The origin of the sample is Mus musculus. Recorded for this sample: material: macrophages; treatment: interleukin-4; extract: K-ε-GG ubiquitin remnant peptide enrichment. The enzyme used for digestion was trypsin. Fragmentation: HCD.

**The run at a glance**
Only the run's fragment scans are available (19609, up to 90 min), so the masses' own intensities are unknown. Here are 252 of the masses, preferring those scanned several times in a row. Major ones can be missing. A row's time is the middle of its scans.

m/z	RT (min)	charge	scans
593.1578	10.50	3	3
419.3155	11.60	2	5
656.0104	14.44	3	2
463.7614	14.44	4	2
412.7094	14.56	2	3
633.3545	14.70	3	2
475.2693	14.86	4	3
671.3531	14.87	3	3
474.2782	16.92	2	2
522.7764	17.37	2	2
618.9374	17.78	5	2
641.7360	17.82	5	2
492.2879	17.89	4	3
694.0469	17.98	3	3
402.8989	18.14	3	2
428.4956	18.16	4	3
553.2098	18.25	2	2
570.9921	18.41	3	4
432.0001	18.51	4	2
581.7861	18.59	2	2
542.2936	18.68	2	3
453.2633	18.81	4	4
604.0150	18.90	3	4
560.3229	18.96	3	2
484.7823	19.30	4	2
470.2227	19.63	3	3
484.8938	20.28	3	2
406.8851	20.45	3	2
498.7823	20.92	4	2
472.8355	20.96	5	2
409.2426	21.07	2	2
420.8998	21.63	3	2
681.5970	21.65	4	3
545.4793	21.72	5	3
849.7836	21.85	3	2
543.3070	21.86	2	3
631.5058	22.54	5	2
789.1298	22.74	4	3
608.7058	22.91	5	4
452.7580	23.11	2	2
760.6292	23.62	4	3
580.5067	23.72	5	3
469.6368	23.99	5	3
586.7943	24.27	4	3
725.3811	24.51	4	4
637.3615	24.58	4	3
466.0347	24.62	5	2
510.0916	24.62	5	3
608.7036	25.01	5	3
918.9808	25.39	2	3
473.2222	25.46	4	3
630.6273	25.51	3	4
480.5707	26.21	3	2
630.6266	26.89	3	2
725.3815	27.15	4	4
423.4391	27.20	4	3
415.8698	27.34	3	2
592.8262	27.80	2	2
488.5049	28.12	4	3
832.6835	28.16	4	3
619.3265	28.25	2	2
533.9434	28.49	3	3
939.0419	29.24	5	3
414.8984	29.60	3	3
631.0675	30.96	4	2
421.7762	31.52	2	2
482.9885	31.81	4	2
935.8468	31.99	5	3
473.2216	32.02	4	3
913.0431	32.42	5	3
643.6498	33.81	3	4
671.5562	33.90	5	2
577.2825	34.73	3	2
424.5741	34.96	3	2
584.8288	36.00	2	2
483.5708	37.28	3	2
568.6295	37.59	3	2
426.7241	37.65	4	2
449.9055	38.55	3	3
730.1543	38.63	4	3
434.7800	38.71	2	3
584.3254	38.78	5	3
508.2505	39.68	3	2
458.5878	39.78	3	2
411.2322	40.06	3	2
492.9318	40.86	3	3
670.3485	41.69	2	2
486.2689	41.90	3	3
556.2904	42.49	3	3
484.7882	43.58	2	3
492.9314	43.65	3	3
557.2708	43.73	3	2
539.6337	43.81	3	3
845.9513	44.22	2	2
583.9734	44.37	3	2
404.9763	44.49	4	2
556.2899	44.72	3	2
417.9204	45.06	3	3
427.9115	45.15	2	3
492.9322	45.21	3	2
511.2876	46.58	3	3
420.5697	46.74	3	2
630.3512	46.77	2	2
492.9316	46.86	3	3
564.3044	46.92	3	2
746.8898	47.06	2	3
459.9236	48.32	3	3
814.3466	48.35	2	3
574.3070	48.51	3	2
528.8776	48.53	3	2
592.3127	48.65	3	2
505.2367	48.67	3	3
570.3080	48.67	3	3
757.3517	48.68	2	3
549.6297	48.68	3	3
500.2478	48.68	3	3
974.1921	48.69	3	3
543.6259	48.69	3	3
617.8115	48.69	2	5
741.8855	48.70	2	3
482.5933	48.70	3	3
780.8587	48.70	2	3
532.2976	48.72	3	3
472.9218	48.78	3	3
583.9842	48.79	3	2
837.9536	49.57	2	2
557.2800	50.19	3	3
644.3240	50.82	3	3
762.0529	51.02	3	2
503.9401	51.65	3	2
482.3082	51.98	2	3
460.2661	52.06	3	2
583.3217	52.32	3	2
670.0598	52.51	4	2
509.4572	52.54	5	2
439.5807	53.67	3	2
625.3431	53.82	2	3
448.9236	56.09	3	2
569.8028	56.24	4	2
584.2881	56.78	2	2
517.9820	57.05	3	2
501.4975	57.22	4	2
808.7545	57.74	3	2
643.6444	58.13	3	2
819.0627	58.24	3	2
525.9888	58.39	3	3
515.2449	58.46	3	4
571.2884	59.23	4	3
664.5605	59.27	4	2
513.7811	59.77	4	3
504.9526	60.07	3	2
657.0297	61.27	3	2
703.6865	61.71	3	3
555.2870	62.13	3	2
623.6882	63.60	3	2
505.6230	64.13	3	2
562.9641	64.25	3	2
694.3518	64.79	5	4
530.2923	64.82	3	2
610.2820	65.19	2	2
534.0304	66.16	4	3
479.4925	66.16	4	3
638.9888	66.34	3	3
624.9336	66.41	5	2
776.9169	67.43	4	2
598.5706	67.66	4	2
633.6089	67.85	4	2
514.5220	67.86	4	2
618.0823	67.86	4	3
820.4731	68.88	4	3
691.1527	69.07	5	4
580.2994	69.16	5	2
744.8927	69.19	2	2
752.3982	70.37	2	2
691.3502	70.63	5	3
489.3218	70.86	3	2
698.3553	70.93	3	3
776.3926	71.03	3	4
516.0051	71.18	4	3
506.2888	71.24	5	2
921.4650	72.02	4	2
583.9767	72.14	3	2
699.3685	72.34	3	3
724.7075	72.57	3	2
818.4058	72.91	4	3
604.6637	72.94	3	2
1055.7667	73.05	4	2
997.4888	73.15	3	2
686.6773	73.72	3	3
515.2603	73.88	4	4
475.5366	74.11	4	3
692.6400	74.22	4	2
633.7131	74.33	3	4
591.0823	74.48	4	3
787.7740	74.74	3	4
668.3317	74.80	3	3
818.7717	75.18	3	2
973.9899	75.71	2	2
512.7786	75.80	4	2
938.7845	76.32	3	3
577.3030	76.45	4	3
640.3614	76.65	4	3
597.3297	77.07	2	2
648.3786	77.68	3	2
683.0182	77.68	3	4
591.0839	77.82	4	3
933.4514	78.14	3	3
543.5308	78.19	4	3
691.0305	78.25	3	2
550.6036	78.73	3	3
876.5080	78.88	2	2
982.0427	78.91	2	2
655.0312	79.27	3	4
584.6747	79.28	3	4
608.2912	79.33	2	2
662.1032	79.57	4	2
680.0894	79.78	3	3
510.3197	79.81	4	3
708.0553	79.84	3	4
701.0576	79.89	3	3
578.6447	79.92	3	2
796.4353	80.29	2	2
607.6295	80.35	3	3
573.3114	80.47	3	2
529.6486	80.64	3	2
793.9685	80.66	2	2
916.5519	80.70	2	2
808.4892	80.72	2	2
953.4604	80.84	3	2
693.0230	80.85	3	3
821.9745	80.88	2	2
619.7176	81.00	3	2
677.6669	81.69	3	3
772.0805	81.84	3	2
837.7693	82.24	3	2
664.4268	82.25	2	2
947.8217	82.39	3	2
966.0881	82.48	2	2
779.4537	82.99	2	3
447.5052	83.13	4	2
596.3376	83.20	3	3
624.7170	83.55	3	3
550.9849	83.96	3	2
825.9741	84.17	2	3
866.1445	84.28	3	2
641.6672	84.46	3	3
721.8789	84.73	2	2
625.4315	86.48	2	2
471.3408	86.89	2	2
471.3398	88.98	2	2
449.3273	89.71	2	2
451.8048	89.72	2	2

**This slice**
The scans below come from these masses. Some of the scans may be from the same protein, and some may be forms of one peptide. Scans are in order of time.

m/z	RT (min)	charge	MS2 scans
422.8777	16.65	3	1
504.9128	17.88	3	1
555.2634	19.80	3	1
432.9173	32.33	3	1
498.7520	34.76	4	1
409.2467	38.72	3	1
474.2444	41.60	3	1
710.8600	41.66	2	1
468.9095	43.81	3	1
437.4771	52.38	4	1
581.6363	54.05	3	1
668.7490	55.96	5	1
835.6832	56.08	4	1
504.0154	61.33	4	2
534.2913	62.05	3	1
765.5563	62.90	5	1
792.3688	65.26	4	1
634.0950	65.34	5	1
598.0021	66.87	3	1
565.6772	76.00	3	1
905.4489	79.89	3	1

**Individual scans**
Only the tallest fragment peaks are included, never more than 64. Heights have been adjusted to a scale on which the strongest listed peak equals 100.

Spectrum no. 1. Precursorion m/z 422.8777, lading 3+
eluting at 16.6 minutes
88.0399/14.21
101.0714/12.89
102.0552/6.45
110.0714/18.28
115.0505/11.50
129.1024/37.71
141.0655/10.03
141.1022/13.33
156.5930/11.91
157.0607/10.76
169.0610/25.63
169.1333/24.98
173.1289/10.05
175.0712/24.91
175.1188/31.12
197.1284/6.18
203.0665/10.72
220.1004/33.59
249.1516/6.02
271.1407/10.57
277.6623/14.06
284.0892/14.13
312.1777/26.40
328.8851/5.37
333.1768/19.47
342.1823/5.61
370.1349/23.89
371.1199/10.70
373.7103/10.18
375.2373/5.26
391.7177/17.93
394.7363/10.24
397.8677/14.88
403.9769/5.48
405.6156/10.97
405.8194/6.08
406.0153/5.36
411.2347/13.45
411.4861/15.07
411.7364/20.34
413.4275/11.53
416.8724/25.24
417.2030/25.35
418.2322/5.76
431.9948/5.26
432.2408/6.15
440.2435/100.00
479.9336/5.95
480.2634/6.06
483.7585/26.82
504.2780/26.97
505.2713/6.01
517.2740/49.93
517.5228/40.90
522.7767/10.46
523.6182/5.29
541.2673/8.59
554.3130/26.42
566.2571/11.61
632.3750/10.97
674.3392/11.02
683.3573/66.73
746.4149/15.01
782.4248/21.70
Candidate: QGDSPVEK[GG]HR (0.99)
Assigned peaks: immonium D at 88.0399, a1 at 101.0714, immonium E at 102.0552, immonium H at 110.0714, y2(2+) at 156.5930, b2-NH3 at 169.0610, internal-PV-CO at 169.1333, internal-DS-CO at 175.0712, y1 at 175.1188, internal-PV at 197.1284, internal-DS at 203.0665, y3(2+) at 277.6623, b3-NH3 at 284.0892, y2 at 312.1777, y4-H2O(2+) at 333.1768, y4(2+) at 342.1823, b4-H2O at 370.1349, b4-NH3 at 371.1199, y5(2+) at 391.7177, precursor-H2O(3+) at 416.8724, precursor-NH3(3+) at 417.2030, y6(2+) at 440.2435, y7(2+) at 483.7585, y8(2+) at 541.2673, y3 at 554.3130, b6-H2O at 566.2571, y4 at 683.3573, y5 at 782.4248

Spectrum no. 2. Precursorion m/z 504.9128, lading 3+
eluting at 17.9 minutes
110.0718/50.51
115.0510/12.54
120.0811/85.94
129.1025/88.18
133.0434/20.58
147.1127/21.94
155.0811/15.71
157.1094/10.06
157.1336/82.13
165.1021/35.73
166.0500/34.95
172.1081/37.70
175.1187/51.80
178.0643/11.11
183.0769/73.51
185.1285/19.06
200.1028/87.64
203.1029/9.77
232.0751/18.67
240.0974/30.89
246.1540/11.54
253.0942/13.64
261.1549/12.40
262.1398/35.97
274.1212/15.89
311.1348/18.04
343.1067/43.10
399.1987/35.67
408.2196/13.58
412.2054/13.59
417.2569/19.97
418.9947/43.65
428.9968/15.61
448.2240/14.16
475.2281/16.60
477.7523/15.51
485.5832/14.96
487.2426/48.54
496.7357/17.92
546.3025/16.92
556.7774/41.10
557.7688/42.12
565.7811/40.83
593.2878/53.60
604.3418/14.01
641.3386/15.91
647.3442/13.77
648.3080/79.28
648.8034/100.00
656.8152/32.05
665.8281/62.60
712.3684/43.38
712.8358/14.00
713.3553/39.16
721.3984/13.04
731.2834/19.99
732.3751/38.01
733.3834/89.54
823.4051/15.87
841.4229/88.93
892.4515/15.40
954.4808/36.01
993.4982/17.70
Candidate: AQQAC[Carbamidomethyl]IEAK[GG]HDK (0.99)
Assigned peaks: immonium H at 110.0718, y1-H2O at 129.1025, immonium C(cam) at 133.0434, y1 at 147.1127, a2 at 172.1081, b2-NH3 at 183.0769, b2 at 200.1028, y2 at 262.1398, b3-NH3 at 311.1348, b4 at 399.1987, y6-H2O(2+) at 412.2054, y7(2+) at 477.7523, b9(2+) at 557.7688, y9(2+) at 593.2878, y4 at 641.3386, y10-H2O(2+) at 648.3080, y10-NH3(2+) at 648.8034, y5 at 712.3684, y11-NH3(2+) at 712.8358, y6-H2O at 823.4051, y6 at 841.4229

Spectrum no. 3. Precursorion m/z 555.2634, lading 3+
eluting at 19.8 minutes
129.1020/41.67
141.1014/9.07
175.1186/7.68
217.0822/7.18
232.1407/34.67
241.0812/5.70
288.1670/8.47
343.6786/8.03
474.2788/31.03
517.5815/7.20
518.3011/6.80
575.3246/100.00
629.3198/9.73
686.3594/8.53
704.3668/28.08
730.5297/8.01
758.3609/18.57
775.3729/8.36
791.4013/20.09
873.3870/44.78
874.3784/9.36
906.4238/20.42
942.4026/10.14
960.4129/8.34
Candidate: KLEEEEDSETK[GG]GR (0.99)
Assigned peaks: y1 at 175.1186, internal-SE at 217.0822, y2 at 232.1407, y4(2+) at 288.1670, y5-H2O(2+) at 343.6786, y3 at 474.2788, y4 at 575.3246, b5 at 629.3198, y5-H2O at 686.3594, y5 at 704.3668, b6 at 758.3609, y6 at 791.4013, b7 at 873.3870, y7 at 906.4238, b8-H2O at 942.4026, b8 at 960.4129

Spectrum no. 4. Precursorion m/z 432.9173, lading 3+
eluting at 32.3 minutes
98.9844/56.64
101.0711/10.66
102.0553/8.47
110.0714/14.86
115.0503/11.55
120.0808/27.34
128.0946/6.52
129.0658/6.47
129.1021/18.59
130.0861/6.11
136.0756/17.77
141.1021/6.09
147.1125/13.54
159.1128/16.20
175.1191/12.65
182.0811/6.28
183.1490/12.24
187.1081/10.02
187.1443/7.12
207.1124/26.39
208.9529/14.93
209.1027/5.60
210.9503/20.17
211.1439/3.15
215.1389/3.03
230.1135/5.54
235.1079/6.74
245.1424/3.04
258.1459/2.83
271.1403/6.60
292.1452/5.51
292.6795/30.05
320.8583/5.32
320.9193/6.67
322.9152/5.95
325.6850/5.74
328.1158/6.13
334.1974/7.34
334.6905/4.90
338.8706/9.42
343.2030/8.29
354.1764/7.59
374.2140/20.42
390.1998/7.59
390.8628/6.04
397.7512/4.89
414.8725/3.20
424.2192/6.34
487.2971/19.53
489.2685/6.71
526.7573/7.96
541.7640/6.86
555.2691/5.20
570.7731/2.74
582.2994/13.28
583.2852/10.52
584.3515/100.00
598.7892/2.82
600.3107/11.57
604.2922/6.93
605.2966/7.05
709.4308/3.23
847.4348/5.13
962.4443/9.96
Candidate: QK[GG]TQIPLQAR (0.99)
Assigned peaks: a1 at 101.0711, y1 at 175.1191, b4-NH3(2+) at 292.1452, y5(2+) at 292.6795, b2-NH3 at 354.1764, y3 at 374.2140, y4 at 487.2971, b4-H2O at 582.2994, b4-NH3 at 583.2852, y5 at 584.3515, b4 at 600.3107

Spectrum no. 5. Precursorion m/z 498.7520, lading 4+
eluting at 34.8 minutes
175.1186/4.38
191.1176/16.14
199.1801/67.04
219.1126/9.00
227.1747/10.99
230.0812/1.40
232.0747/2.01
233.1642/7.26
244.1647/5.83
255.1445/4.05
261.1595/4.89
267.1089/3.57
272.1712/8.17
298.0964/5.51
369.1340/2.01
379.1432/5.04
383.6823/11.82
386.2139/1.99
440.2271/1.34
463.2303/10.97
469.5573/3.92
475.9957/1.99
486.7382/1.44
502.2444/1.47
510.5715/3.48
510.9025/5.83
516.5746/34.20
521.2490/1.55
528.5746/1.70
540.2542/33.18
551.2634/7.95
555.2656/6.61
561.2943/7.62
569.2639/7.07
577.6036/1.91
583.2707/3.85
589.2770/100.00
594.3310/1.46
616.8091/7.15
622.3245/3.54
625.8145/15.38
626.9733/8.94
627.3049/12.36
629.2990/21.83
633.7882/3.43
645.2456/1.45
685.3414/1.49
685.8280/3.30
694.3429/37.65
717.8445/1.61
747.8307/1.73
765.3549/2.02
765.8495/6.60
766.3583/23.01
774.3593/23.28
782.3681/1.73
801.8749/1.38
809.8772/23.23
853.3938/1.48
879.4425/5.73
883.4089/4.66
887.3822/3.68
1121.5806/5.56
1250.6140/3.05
Candidate: LIFAC[Carbamidomethyl]HEK[GG]LHENNPR (0.99)
Assigned peaks: y1 at 175.1186, internal-FA-CO at 191.1176, a2 at 199.1801, internal-FA at 219.1126, b2 at 227.1747, internal-AC[Carbamidomethyl] at 232.0747, internal-IF-CO at 233.1642, y2-NH3 at 255.1445, internal-IF at 261.1595, internal-HE at 267.1089, y2 at 272.1712, internal-C[Carbamidomethyl]H at 298.0964, internal-AC[Carbamidomethyl]H at 369.1340, internal-FAC[Carbamidomethyl] at 379.1432, y6(2+) at 383.6823, y3 at 386.2139, y7(2+) at 440.2271, y10(3+) at 463.2303, y11(3+) at 516.5746, y12(3+) at 540.2542, y8(2+) at 561.2943, y13(3+) at 589.2770, y9-H2O(2+) at 616.8091, y9(2+) at 625.8145, y14(3+) at 626.9733, y14(3+) M+1 at 627.3049, y5 at 629.2990, y10-H2O(2+) at 685.3414, y10-NH3(2+) at 685.8280, y10(2+) at 694.3429, y11-H2O(2+) at 765.3549, y11-NH3(2+) at 765.8495, y6 at 766.3583, y11(2+) at 774.3593, y12(2+) at 809.8772, b7-H2O at 853.3938, y7 at 879.4425, y13(2+) at 883.4089, y8 at 1121.5806, y9 at 1250.6140

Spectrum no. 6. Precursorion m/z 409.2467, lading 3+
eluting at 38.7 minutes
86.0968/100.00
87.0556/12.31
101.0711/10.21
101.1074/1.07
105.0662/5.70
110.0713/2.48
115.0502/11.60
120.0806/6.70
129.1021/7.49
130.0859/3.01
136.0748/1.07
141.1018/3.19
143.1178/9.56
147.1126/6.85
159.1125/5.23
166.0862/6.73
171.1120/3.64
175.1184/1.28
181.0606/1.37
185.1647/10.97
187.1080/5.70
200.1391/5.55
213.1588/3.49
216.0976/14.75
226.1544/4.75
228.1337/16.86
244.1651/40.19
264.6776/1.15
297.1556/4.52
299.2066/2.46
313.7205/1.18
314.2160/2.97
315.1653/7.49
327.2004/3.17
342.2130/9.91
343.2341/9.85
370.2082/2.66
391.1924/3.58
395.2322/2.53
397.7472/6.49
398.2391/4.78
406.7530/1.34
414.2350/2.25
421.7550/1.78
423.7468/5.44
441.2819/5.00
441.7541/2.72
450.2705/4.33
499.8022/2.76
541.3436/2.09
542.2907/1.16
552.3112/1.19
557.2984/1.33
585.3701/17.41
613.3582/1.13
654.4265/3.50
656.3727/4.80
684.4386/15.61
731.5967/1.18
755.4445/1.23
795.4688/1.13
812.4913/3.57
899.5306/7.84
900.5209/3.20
Candidate: GGIVSQVK[GG]VPK (0.99)
Assigned peaks: immonium L/I at 86.0968, a2 at 87.0556, immonium Q at 101.0711, immonium K at 101.1074, b2 at 115.0502, y1-H2O at 129.1021, y1-NH3 at 130.0859, internal-GI-CO at 143.1178, y1 at 147.1126, internal-VS-CO at 159.1125, internal-GI at 171.1120, internal-IV-CO at 185.1647, internal-VS at 187.1080, a3 at 200.1391, internal-IV at 213.1588, internal-SQ at 216.0976, y2-H2O at 226.1544, b3 at 228.1337, y2 at 244.1651, internal-VSQ-H2O at 297.1556, a4 at 299.2066, internal-VK[GG]-CO at 314.2160, internal-VSQ at 315.1653, b4 at 327.2004, internal-VK[GG] at 342.2130, y3 at 343.2341, y6-NH3(2+) at 398.2391, y6(2+) at 406.7530, b5 at 414.2350, internal-VK[GG]V at 441.2819, y7-NH3(2+) at 441.7541, y7(2+) at 450.2705, y8(2+) at 499.8022, b6 at 542.2907, y4 at 585.3701, y5 at 684.4386, y6-NH3 at 795.4688, y6 at 812.4913, y7 at 899.5306

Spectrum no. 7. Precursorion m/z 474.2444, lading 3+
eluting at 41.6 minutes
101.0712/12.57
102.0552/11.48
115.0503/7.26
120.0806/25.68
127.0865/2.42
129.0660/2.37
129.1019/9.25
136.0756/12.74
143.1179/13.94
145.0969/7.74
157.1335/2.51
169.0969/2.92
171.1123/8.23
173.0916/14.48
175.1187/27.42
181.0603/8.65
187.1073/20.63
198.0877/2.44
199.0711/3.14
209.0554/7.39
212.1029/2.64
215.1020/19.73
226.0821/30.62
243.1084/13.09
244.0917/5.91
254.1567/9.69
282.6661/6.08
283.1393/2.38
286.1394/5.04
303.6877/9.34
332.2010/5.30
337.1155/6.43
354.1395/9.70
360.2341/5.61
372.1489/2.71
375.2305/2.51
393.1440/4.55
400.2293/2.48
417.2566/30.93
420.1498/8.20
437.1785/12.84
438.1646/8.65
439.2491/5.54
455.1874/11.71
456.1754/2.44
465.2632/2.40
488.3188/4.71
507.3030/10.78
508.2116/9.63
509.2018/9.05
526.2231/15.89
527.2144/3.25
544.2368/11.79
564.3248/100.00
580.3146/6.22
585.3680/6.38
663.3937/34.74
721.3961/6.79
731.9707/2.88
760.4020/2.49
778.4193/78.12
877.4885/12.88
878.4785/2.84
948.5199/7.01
Candidate: ENQTAVDVFK[GG]R (0.99)
Assigned peaks: immonium Q at 101.0712, a1 at 102.0552, immonium F at 120.0806, internal-AV-CO at 143.1179, internal-TA-CO at 145.0969, internal-AV at 171.1123, internal-TA at 173.0916, y1 at 175.1187, internal-VD-CO at 187.1073, internal-VD at 215.1020, b2-H2O at 226.0821, internal-NQ at 243.1084, b2 at 244.0917, y3(2+) at 282.6661, internal-AVD at 286.1394, y4(2+) at 332.2010, b3-H2O at 354.1395, b3 at 372.1489, y2-NH3 at 400.2293, y2 at 417.2566, y6(2+) at 439.2491, b4-H2O at 455.1874, b4-NH3 at 456.1754, b5-H2O at 526.2231, b5-NH3 at 527.2144, b5 at 544.2368, y3 at 564.3248, y9-H2O(2+) at 580.3146, y4 at 663.3937, y5 at 778.4193, y6 at 877.4885, y7 at 948.5199

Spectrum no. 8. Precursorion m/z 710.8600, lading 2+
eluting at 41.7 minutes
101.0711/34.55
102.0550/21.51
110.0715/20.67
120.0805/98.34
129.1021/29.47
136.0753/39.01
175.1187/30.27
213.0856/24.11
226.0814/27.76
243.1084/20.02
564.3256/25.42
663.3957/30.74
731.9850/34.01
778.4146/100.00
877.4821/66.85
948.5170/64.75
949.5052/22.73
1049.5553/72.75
Same neutral mass as scan 7, at another charge and at about the same time. Recurring here: that scan's y1, y3, y4, y5, y6 and y7.
Candidate: ENQTAVDVFK[GG]R (0.99)
Assigned peaks: immonium Q at 101.0711, a1 at 102.0550, immonium F at 120.0805, y1 at 175.1187, b2-H2O at 226.0814, internal-NQ at 243.1084, y3 at 564.3256, y4 at 663.3957, y5 at 778.4146, y6 at 877.4821, y7 at 948.5170, y8 at 1049.5553

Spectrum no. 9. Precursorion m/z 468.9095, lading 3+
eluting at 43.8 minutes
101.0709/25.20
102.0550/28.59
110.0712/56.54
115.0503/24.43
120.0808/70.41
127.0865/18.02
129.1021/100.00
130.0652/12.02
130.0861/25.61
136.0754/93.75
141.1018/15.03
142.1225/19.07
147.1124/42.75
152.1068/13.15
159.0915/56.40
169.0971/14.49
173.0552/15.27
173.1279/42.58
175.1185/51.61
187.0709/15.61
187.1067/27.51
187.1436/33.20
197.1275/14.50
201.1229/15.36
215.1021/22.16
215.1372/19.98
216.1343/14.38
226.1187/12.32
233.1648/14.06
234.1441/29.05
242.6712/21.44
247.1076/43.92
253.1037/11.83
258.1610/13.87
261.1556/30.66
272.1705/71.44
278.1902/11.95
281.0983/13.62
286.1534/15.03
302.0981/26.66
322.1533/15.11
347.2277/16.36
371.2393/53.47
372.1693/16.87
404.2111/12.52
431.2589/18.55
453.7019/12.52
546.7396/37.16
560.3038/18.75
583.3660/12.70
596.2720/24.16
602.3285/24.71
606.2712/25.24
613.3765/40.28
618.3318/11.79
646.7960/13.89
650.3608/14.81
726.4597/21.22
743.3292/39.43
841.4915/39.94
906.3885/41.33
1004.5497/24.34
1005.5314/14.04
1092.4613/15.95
Candidate: VDGEYDLK[GG]VPR (0.99)
Assigned peaks: immonium E at 102.0550, immonium Y at 136.0754, y1 at 175.1185, a2 at 187.1067, b2 at 215.1021, y2 at 272.1705, internal-DGE at 302.0981, y3 at 371.2393, y4 at 613.3765, y5 at 726.4597, y6 at 841.4915, y7 at 1004.5497

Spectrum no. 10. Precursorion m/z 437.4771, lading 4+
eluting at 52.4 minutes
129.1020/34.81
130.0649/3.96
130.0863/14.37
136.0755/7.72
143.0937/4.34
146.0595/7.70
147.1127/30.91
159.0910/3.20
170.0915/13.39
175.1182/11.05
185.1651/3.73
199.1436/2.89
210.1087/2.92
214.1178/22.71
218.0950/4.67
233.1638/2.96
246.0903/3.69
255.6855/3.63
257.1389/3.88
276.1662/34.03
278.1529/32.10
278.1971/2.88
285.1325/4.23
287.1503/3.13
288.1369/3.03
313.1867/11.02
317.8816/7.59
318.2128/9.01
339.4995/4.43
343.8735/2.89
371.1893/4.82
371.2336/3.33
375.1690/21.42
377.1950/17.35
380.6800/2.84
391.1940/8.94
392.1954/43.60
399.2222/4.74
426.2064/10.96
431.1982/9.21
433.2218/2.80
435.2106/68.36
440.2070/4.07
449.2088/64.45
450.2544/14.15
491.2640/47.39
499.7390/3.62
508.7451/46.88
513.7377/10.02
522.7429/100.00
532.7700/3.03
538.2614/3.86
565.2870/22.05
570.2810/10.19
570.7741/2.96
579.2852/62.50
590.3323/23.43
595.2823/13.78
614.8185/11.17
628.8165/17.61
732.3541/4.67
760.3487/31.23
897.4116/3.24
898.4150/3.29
Candidate: FREW[Trp->Kynurenin]HHFLVVNMK (0.85)
Assigned peaks: y1-H2O at 129.1020, y1-NH3 at 130.0863, y1 at 147.1127, immonium W at 159.0910, internal-VV at 199.1436, internal-VN at 214.1178, internal-NM-CO at 218.0950, internal-NM at 246.0903, internal-HF-CO at 257.1389, y2 at 278.1529, internal-HF at 285.1325, b2-NH3 at 287.1503, internal-VVN at 313.1867, y3-NH3 at 375.1690, b5(2+) at 380.6800, y3 at 392.1954, b3 at 433.2218, b6-H2O(2+) at 440.2070, b6(2+) at 449.2088, y4 at 491.2640, b7-H2O(2+) at 513.7377, b7(2+) at 522.7429, b8-H2O(2+) at 570.2810, b8-NH3(2+) at 570.7741, b8(2+) at 579.2852, y5 at 590.3323, b9(2+) at 628.8165, a5 at 732.3541, b5 at 760.3487, b6 at 897.4116, b6 M+1 at 898.4150

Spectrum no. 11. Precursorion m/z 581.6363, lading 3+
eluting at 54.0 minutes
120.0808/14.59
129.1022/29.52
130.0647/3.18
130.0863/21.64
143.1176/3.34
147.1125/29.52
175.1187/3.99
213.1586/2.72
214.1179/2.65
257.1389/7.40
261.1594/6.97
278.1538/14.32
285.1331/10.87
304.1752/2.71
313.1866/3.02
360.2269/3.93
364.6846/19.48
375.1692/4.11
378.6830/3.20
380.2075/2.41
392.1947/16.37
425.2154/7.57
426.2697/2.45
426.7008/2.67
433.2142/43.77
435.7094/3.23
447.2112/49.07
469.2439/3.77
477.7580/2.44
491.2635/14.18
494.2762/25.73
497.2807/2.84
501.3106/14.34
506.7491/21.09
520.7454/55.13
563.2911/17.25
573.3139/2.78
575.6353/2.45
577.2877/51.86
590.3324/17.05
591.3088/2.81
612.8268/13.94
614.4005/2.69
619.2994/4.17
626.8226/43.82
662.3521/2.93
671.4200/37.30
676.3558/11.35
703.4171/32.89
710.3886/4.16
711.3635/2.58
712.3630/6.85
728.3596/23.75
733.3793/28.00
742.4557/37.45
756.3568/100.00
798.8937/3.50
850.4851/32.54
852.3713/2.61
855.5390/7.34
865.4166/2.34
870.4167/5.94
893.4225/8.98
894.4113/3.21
Relative to scan 10, the neutral mass is about 3.99 Da lighter. The peaks in common include scan 10's b3, y1, y2, y3, y4 and y5. Moved by the same mass, divided by the ion's charge: that scan's b5 to 756.3568, b5(2+) to 378.6830, b6 to 893.4225, b6(2+) to 447.2112, b7(2+) to 520.7454.
Candidate: FREWHHFLVVNMK (0.99)
Assigned peaks: immonium F at 120.0808, y1-H2O at 129.1022, y1-NH3 at 130.0863, y1 at 147.1125, internal-LV at 213.1586, internal-VN at 214.1179, internal-HF-CO at 257.1389, internal-FL at 261.1594, y2 at 278.1538, internal-HF at 285.1331, b2 at 304.1752, internal-VVN at 313.1866, internal-FLV at 360.2269, y3-NH3 at 375.1692, b5(2+) at 378.6830, y3 at 392.1947, internal-LVVN at 426.2697, b3 at 433.2142, b6(2+) at 447.2112, y4 at 491.2635, y8(2+) at 494.2762, b7(2+) at 520.7454, precursor-H2O(3+) at 575.6353, b8(2+) at 577.2877, y5 at 590.3324, b4 at 619.2994, b9(2+) at 626.8226, b10(2+) at 676.3558, y6 at 703.4171, y11-H2O(2+) at 711.3635, a5 at 728.3596, b11(2+) at 733.3793, b5 at 756.3568, b12(2+) at 798.8937, y7 at 850.4851, a6 at 865.4166, b6 at 893.4225

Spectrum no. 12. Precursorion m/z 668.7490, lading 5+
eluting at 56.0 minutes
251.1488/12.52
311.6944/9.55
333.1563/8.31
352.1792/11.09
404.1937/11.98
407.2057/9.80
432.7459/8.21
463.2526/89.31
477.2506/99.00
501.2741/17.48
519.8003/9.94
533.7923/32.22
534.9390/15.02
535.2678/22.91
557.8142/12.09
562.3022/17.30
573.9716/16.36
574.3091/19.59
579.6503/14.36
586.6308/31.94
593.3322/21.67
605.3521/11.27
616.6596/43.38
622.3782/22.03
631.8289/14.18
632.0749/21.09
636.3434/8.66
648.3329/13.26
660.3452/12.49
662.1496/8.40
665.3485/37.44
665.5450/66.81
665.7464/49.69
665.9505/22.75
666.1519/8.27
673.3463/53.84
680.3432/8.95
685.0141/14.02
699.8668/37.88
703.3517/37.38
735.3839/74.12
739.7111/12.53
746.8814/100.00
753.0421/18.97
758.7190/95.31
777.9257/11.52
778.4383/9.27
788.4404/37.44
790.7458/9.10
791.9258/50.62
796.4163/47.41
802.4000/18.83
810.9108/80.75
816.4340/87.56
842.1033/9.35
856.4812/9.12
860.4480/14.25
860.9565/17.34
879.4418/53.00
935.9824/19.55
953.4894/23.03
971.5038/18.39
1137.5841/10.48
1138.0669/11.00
Candidate: YSRPAQLHIGFQALHQFC[Carbamidomethyl]ALHNQPPRPR (0.99)
Assigned peaks: internal-LH at 251.1488, y5(2+) at 311.6944, internal-GFQ at 333.1563, b6(2+) at 352.1792, internal-GFQA at 404.1937, b3 at 407.2057, y7(2+) at 432.7459, b8(2+) at 477.2506, y8(2+) at 501.2741, b9(2+) at 533.7923, y9(2+) at 557.8142, b10(2+) at 562.3022, b15(3+) at 573.9716, b15(3+) M+1 at 574.3091, y14(3+) at 586.6308, y10(2+) at 593.3322, y5-NH3 at 605.3521, b16(3+) at 616.6596, y5 at 622.3782, precursor-NH3(5+) at 665.3485, precursor-NH3(5+) M+1 at 665.5450, precursor-NH3(5+) M+2 at 665.7464, precursor-NH3(5+) M+3 at 665.9505, y11(2+) at 673.3463, b12(2+) at 699.8668, b6 at 703.3517, b13(2+) at 735.3839, y18(3+) at 739.7111, y12(2+) at 746.8814, y19(3+) at 758.7190, a7 at 788.4404, b14(2+) at 791.9258, y20(3+) at 796.4163, y13-NH3(2+) at 802.4000, y13(2+) at 810.9108, b7 at 816.4340, y21(3+) at 842.1033, b15(2+) at 860.4480, b15(2+) M+1 at 860.9565, y14(2+) at 879.4418, y15(2+) at 935.9824, b8 at 953.4894, y16(2+) at 971.5038, y19(2+) at 1137.5841

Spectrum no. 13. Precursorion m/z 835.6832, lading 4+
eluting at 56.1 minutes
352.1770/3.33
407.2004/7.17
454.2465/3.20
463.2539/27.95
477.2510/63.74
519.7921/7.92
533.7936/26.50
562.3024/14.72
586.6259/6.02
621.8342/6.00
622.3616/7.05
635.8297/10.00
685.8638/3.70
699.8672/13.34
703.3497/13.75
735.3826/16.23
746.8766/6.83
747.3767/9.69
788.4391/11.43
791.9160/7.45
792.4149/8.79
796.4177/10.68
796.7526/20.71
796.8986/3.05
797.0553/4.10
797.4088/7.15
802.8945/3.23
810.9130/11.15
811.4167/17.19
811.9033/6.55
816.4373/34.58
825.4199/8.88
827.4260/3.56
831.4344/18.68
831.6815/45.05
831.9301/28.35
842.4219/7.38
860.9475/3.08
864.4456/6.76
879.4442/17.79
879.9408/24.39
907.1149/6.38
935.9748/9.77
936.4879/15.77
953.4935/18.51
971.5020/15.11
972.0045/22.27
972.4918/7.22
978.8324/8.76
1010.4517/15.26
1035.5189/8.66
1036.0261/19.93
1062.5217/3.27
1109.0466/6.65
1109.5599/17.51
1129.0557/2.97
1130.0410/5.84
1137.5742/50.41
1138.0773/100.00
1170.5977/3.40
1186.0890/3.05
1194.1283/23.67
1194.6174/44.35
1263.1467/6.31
Same neutral mass as scan 12, at another charge and at about the same time. Recurring here: scan 12's y12(2+), y13(2+), y14(2+), y14(3+), y15(2+), y16(2+), y19(2+) and y20(3+).
Candidate: YSRPAQLHIGFQALHQFC[Carbamidomethyl]ALHNQPPRPR (0.90)
Assigned peaks: b6(2+) at 352.1770, b3 at 407.2004, b8(2+) at 477.2510, b9(2+) at 533.7936, b10(2+) at 562.3024, y14(3+) at 586.6259, b11(2+) at 635.8297, b12(2+) at 699.8672, b6 at 703.3497, b13(2+) at 735.3826, y12(2+) at 746.8766, y12(2+) M+1 at 747.3767, a7 at 788.4391, b14(2+) at 791.9160, b14(2+) M+1 at 792.4149, y20(3+) at 796.4177, y20(3+) M+1 at 796.7526, y13(2+) at 810.9130, y13(2+) M+1 at 811.4167, b7 at 816.4373, precursor-NH3(4+) at 831.4344, precursor-NH3(4+) M+1 at 831.6815, precursor-NH3(4+) M+2 at 831.9301, y14(2+) at 879.4442, y14(2+) M+1 at 879.9408, y15(2+) at 935.9748, b8 at 953.4935, y16(2+) at 971.5020, y16(2+) M+1 at 972.0045, y17(2+) at 1035.5189, y17(2+) M+1 at 1036.0261, y18(2+) at 1109.0466, y19-NH3(2+) at 1129.0557, y19(2+) at 1137.5742, y19(2+) M+1 at 1138.0773, y20(2+) at 1194.1283

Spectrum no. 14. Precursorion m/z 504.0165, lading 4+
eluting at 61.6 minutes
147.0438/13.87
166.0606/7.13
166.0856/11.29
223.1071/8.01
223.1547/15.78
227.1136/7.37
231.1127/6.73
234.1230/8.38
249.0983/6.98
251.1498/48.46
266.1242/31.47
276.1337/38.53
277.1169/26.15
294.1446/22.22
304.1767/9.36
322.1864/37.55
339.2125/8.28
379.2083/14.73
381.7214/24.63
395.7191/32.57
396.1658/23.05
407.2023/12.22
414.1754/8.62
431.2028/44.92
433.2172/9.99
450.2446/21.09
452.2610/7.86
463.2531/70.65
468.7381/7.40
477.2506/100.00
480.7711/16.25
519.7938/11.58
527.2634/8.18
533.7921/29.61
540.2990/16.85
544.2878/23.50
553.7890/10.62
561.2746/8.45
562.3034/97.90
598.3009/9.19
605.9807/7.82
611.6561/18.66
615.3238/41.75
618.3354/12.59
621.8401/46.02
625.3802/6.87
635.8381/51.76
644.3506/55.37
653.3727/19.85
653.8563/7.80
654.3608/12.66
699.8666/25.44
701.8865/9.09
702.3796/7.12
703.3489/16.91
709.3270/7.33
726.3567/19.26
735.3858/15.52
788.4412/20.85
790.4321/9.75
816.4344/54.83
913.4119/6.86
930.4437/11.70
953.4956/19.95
Compared with scan 13, the neutral mass is about 1326.67 Da lighter. Recurring here: scan 13's b7, b8, b8(2+), b9(2+), b10(2+), b11(2+), b12(2+) and b13(2+).
Candidate: YSRPAQLHIGFQALHQF (0.99)
Assigned peaks: y1 at 166.0856, a2 at 223.1071, internal-LH-CO at 223.1547, internal-LH at 251.1498, internal-HQ at 266.1242, y2-H2O at 276.1337, y2-NH3 at 277.1169, y2 at 294.1446, internal-ALH at 322.1864, a3 at 379.2083, b3 at 407.2023, y3-NH3 at 414.1754, y3 at 431.2028, internal-AQLH at 450.2446, y16(4+) at 463.2531, b8-NH3(2+) at 468.7381, b8(2+) at 477.2506, y4-NH3 at 527.2634, b9(2+) at 533.7921, y4 at 544.2878, b10-NH3(2+) at 553.7890, b10(2+) at 562.3034, y5-NH3 at 598.3009, y5 at 615.3238, b11(2+) at 635.8381, b12(2+) at 699.8666, b6 at 703.3489, y6-NH3 at 726.3567, b13(2+) at 735.3858, a7 at 788.4412, b7 at 816.4344, y8-NH3 at 930.4437, b8 at 953.4956

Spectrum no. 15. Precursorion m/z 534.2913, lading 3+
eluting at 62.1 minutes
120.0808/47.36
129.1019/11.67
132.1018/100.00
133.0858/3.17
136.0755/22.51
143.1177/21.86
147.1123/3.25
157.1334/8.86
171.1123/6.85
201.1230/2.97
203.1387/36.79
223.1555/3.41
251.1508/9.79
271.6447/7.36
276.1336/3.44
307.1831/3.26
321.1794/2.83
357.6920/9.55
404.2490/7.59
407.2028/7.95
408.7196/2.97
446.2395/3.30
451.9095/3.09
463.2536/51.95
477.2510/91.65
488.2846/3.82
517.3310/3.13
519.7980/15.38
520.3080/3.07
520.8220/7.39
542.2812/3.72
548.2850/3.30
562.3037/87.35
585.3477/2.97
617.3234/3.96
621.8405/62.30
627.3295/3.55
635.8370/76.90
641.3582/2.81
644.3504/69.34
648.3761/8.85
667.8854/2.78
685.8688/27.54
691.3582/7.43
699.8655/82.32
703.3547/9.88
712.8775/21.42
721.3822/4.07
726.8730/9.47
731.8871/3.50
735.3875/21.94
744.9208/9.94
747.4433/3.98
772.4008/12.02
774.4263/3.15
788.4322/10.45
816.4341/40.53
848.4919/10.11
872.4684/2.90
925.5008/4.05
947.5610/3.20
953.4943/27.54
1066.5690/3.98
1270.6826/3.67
Against scan 14, this peptide measures about 412.18 Da lighter. Shared peaks include scan 14's b6, b7, b8, b8(2+), b10(2+), b11(2+), b12(2+) and b13(2+). Shifted by that mass: scan 14's y4 to 132.1018 (y1 here), y5 to 203.1387 (y2 here).
Candidate: YSRPAQLHIGFQAL (0.99)
Assigned peaks: immonium F at 120.0808, y1 at 132.1018, immonium Y at 136.0755, internal-IG-CO at 143.1177, internal-IG at 171.1123, y2 at 203.1387, internal-LH-CO at 223.1555, internal-LH at 251.1508, internal-FQ at 276.1336, b3 at 407.2028, b7(2+) at 408.7196, internal-IGFQ at 446.2395, b8(2+) at 477.2510, b10(2+) at 562.3037, b11-NH3(2+) at 627.3295, b11(2+) at 635.8370, y6 at 648.3761, b12-NH3(2+) at 691.3582, b12(2+) at 699.8655, b6 at 703.3547, b13-NH3(2+) at 726.8730, b13(2+) at 735.3875, b7 at 816.4341, a8 at 925.5008, b8 at 953.4943, b9 at 1066.5690

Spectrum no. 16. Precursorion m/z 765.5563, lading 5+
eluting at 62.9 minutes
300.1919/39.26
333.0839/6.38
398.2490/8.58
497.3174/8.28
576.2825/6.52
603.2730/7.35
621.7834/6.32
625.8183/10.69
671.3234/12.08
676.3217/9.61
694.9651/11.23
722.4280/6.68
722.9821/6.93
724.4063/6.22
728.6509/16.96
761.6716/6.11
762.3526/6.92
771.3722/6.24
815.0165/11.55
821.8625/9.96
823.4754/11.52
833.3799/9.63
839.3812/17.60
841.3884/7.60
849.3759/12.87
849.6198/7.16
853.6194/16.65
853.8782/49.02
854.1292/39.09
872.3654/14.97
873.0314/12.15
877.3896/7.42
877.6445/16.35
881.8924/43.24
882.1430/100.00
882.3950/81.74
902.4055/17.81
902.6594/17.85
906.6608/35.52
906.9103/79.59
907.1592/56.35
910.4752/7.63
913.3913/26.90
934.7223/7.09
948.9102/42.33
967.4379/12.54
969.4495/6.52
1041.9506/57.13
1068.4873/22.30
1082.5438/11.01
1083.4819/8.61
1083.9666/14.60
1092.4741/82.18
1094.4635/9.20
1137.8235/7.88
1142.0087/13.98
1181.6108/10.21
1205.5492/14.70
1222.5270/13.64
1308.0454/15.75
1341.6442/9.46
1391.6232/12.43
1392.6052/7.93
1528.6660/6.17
Candidate: SLVLQRPQTWGDC[Carbamidomethyl]VTWAC[Carbamidomethyl]HHWHTQYC[Carbamidomethyl]NNIR (0.99)
Assigned peaks: b3 at 300.1919, internal-GDC[Carbamidomethyl] at 333.0839, internal-LQR at 398.2490, internal-VLQR at 497.3174, y9(2+) at 603.2730, y5 at 676.3217, y15(3+) at 694.9651, y16(3+) at 728.6509, y17(3+) at 761.6716, b13(2+) at 771.3722, y18(3+) at 815.0165, y12(2+) at 833.3799, y6 at 839.3812, y20(3+) at 872.3654, y13(2+) at 913.3913, y14(2+) at 948.9102, y7 at 967.4379, y15(2+) at 1041.9506, y8 at 1068.4873, y16-H2O(2+) at 1083.4819, y16-NH3(2+) at 1083.9666, y16(2+) at 1092.4741, y26(3+) at 1137.8235, y17(2+) at 1142.0087, y9 at 1205.5492, y20(2+) at 1308.0454, y10 at 1391.6232, y11 at 1528.6660

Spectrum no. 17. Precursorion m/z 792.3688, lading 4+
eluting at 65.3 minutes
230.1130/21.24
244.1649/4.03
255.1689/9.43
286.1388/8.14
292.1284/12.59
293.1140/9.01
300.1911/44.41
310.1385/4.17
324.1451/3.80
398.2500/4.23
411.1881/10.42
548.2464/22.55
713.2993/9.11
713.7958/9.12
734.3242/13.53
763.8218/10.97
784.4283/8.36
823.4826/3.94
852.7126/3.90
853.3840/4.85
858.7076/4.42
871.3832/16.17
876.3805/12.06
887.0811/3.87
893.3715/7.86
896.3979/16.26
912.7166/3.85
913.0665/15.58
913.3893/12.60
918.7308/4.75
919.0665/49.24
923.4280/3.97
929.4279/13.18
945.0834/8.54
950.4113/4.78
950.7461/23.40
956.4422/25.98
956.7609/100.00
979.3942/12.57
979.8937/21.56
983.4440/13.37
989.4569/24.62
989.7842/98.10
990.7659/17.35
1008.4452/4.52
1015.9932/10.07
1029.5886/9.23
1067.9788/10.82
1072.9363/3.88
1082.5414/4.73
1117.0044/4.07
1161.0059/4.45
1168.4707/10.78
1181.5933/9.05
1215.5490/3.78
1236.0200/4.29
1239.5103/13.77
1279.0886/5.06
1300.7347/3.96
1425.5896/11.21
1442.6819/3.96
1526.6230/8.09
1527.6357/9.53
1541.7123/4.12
Compared with scan 16, the neutral mass is about 657.30 Da lighter. The peaks in common include scan 16's b3. Shifted by that mass: that scan's y7 to 310.1385 (y2 here), y8 to 411.1881 (y3 here), y9 to 548.2464 (y4 here), y10 to 734.3242 (y5 here), y11 to 871.3832 (y6 here).
Candidate: SLVLQRPQTWGDC[Carbamidomethyl]VTWAC[Carbamidomethyl]HHWHTQY (0.99)
Assigned peaks: y2-H2O at 292.1284, y2-NH3 at 293.1140, b3 at 300.1911, y2 at 310.1385, internal-LQR at 398.2500, y3 at 411.1881, y4 at 548.2464, y10(2+) at 713.2993, y10(2+) M+1 at 713.7958, y5 at 734.3242, y11(2+) at 763.8218, y6 at 871.3832, y13(2+) at 893.3715, y21(3+) at 918.7308, y15(2+) at 979.3942, y15(2+) M+1 at 979.8937, y23(3+) at 989.4569, y7 at 1008.4452, y8 at 1168.4707, y9 at 1239.5103, y10 at 1425.5896, y11 at 1526.6230, y11 M+1 at 1527.6357

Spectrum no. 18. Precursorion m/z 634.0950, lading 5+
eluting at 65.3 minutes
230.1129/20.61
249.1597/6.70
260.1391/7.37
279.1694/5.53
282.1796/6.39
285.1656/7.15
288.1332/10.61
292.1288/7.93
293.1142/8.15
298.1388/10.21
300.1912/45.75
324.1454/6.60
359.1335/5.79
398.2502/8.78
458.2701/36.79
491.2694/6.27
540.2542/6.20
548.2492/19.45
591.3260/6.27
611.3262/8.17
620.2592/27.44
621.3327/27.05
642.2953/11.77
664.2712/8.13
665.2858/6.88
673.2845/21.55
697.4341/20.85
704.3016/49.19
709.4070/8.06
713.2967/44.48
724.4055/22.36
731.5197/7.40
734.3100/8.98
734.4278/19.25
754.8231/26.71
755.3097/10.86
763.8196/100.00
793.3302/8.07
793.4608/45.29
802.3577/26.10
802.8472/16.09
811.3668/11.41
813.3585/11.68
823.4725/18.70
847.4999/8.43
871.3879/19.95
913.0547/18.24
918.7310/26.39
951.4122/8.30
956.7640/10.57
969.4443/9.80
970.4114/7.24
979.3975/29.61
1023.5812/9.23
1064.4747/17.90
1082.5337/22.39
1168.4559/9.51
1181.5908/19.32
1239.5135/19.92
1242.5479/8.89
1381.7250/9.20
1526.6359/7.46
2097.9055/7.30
The same neutral mass as scan 17, in a different charge state and at about the same time. Shared peaks include that scan's y6, y8, y9, y10(2+), y11, y11(2+), y15(2+) and y21(3+).
Candidate: SLVLQRPQTWGDC[Carbamidomethyl]VTWAC[Carbamidomethyl]HHWHTQY (0.99)
Assigned peaks: internal-QT at 230.1129, internal-TW-CO at 260.1391, b3-H2O at 282.1796, internal-QR at 285.1656, internal-TW at 288.1332, y2-H2O at 292.1288, y2-NH3 at 293.1142, b3 at 300.1912, internal-HW at 324.1454, internal-WGD at 359.1335, internal-LQR at 398.2502, y4 at 548.2492, y9(2+) at 620.2592, b6 at 697.4341, y10-H2O(2+) at 704.3016, y10(2+) at 713.2967, y11-H2O(2+) at 754.8231, y11-NH3(2+) at 755.3097, y11(2+) at 763.8196, y12(2+) at 813.3585, y6 at 871.3879, y21(3+) at 918.7310, y15(2+) at 979.3975, b9 at 1023.5812, y8 at 1168.4559, y9 at 1239.5135, b12 at 1381.7250, y11 at 1526.6359

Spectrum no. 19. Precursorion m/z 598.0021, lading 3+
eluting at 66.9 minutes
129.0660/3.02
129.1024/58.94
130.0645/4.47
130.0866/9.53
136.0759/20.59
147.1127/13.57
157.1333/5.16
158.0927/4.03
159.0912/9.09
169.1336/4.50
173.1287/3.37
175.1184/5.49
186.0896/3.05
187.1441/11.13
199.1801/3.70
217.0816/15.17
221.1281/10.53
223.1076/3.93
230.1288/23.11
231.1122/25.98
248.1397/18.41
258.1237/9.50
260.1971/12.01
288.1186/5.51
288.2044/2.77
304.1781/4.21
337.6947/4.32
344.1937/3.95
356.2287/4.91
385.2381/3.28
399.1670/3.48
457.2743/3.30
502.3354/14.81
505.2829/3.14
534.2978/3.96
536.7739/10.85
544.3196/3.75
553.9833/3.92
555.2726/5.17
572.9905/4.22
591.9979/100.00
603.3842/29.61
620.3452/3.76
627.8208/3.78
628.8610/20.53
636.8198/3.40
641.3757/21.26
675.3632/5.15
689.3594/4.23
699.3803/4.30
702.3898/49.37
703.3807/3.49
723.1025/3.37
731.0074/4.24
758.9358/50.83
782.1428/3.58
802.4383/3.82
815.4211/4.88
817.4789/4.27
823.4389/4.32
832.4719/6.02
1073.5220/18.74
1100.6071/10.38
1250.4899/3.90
Candidate: QFLFRPWDVTK[GG]LK (0.99)
Assigned peaks: y1-H2O at 129.1024, y1-NH3 at 130.0866, y1 at 147.1127, immonium W at 159.0912, a2 at 248.1397, b2-H2O at 258.1237, y2 at 260.1971, internal-FR at 304.1781, b5-H2O(2+) at 337.6947, internal-TK[GG] at 344.1937, internal-K[GG]L at 356.2287, internal-PWD at 399.1670, internal-TK[GG]L at 457.2743, y3 at 502.3354, b8-H2O(2+) at 536.7739, precursor-H2O(3+) at 591.9979, y4 at 603.3842, y9-NH3(2+) at 620.3452, y9(2+) at 628.8610, b5-NH3 at 675.3632, y10(2+) at 702.3898, y11(2+) at 758.9358, y6 at 817.4789, b12(2+) at 823.4389, y12(2+) at 832.4719, b8-NH3 at 1073.5220, y8 at 1100.6071

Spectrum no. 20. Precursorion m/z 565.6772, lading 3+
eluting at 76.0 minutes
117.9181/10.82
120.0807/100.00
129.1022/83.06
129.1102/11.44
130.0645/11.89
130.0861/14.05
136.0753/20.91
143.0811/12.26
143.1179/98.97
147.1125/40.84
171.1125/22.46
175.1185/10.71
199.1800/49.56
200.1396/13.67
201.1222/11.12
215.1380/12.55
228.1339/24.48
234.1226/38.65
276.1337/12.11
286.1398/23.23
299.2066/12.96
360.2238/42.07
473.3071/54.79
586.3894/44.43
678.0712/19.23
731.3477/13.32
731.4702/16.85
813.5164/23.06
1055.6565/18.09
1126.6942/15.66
Candidate: GLGVEIAK[GG]NIILGGVK (0.99)
Assigned peaks: y1-H2O at 129.1022, y1-NH3 at 130.0861, a2 at 143.1179, y1 at 147.1125, b2 at 171.1125, a3 at 200.1396, b3 at 228.1339, internal-GVE at 286.1398, y4 at 360.2238, y5 at 473.3071, y6 at 586.3894, y8 at 813.5164, y9 at 1055.6565, y10 at 1126.6942

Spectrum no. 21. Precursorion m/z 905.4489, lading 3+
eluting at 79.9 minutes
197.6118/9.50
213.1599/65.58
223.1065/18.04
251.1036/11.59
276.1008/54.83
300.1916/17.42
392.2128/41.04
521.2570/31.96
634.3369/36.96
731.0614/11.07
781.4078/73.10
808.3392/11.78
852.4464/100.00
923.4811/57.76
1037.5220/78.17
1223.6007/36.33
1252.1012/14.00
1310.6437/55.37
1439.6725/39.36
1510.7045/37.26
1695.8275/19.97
Candidate: VISYEEGK[GG]ALAESWNAAFLESSAK (0.99)
Assigned peaks: b2 at 213.1599, internal-SY-CO at 223.1065, internal-SY at 251.1036, b3 at 300.1916, y4 at 392.2128, y5 at 521.2570, y6 at 634.3369, y7 at 781.4078, y8 at 852.4464, y9 at 923.4811, y10 at 1037.5220, y11 at 1223.6007, y12 at 1310.6437, y13 at 1439.6725, y14 at 1510.7045

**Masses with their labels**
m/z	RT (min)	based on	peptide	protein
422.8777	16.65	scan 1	QGDSPVEK[GG]HR	Birc2
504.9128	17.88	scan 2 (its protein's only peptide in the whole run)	AQQAC[Carbamidomethyl]IEAK[GG]HDK	Stub1 (rests on one peptide)
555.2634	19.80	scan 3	KLEEEEDSETK[GG]GR	Vps33b
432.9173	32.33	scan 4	QK[GG]TQIPLQAR	Birc2
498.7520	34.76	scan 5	LIFAC[Carbamidomethyl]HEK[GG]LHENNPR	S100a9
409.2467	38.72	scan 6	GGIVSQVK[GG]VPK	Uba1
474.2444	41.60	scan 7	ENQTAVDVFK[GG]R	Rheb
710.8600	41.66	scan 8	ENQTAVDVFK[GG]R	Rheb
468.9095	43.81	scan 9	VDGEYDLK[GG]VPR	Vps33b
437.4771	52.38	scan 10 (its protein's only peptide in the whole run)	FREW[Trp->Kynurenin]HHFLVVNMK	Pebp1 (rests on one peptide)
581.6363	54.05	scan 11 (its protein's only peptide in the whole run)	FREWHHFLVVNMK	Pebp1 (rests on one peptide)
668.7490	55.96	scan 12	YSRPAQLHIGFQALHQFC[Carbamidomethyl]ALHNQPPRPR	Uba1
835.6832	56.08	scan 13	YSRPAQLHIGFQALHQFC[Carbamidomethyl]ALHNQPPRPR	Uba1
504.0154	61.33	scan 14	YSRPAQLHIGFQALHQF	Uba1
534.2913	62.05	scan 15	YSRPAQLHIGFQAL	Uba1
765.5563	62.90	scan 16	SLVLQRPQTWGDC[Carbamidomethyl]VTWAC[Carbamidomethyl]HHWHTQYC[Carbamidomethyl]NNIR	Uba1
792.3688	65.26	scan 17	SLVLQRPQTWGDC[Carbamidomethyl]VTWAC[Carbamidomethyl]HHWHTQY	Uba1
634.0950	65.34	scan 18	SLVLQRPQTWGDC[Carbamidomethyl]VTWAC[Carbamidomethyl]HHWHTQY	Uba1
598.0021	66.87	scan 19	QFLFRPWDVTK[GG]LK	Uba1
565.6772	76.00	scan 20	GLGVEIAK[GG]NIILGGVK	Uba1 (or a close relative)
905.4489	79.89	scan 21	VISYEEGK[GG]ALAESWNAAFLESSAK	Rheb

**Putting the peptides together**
- Scans 1 and 4: 2 peptides of Baculoviral IAP repeat-containing protein 2 (Birc2, Q62210). These scans cover residues 95-104 and 492-501 of its 612 residues.
- Scans 3 and 9: 2 peptides of Vacuolar protein sorting-associated protein 33B (Vps33b, P59016). These scans cover residues 209-221 and 497-507 of its 617 residues.
- Scans 6, 12, 13, 14, 15, 16, 17, 18, 19 and 20: 8 peptides of Ubiquitin-like modifier-activating enzyme 1 (Uba1, Q02053). These scans cover residues 82-97, 289-299, 323-350, 516-528 and 694-723 of its 1058 residues. 1 of the peptides could also come from a close relative.
- Scans 7, 8 and 21: 2 peptides of GTP-binding protein Rheb (Rheb, Q921J2). These scans cover residues 128-162 of its 184 residues.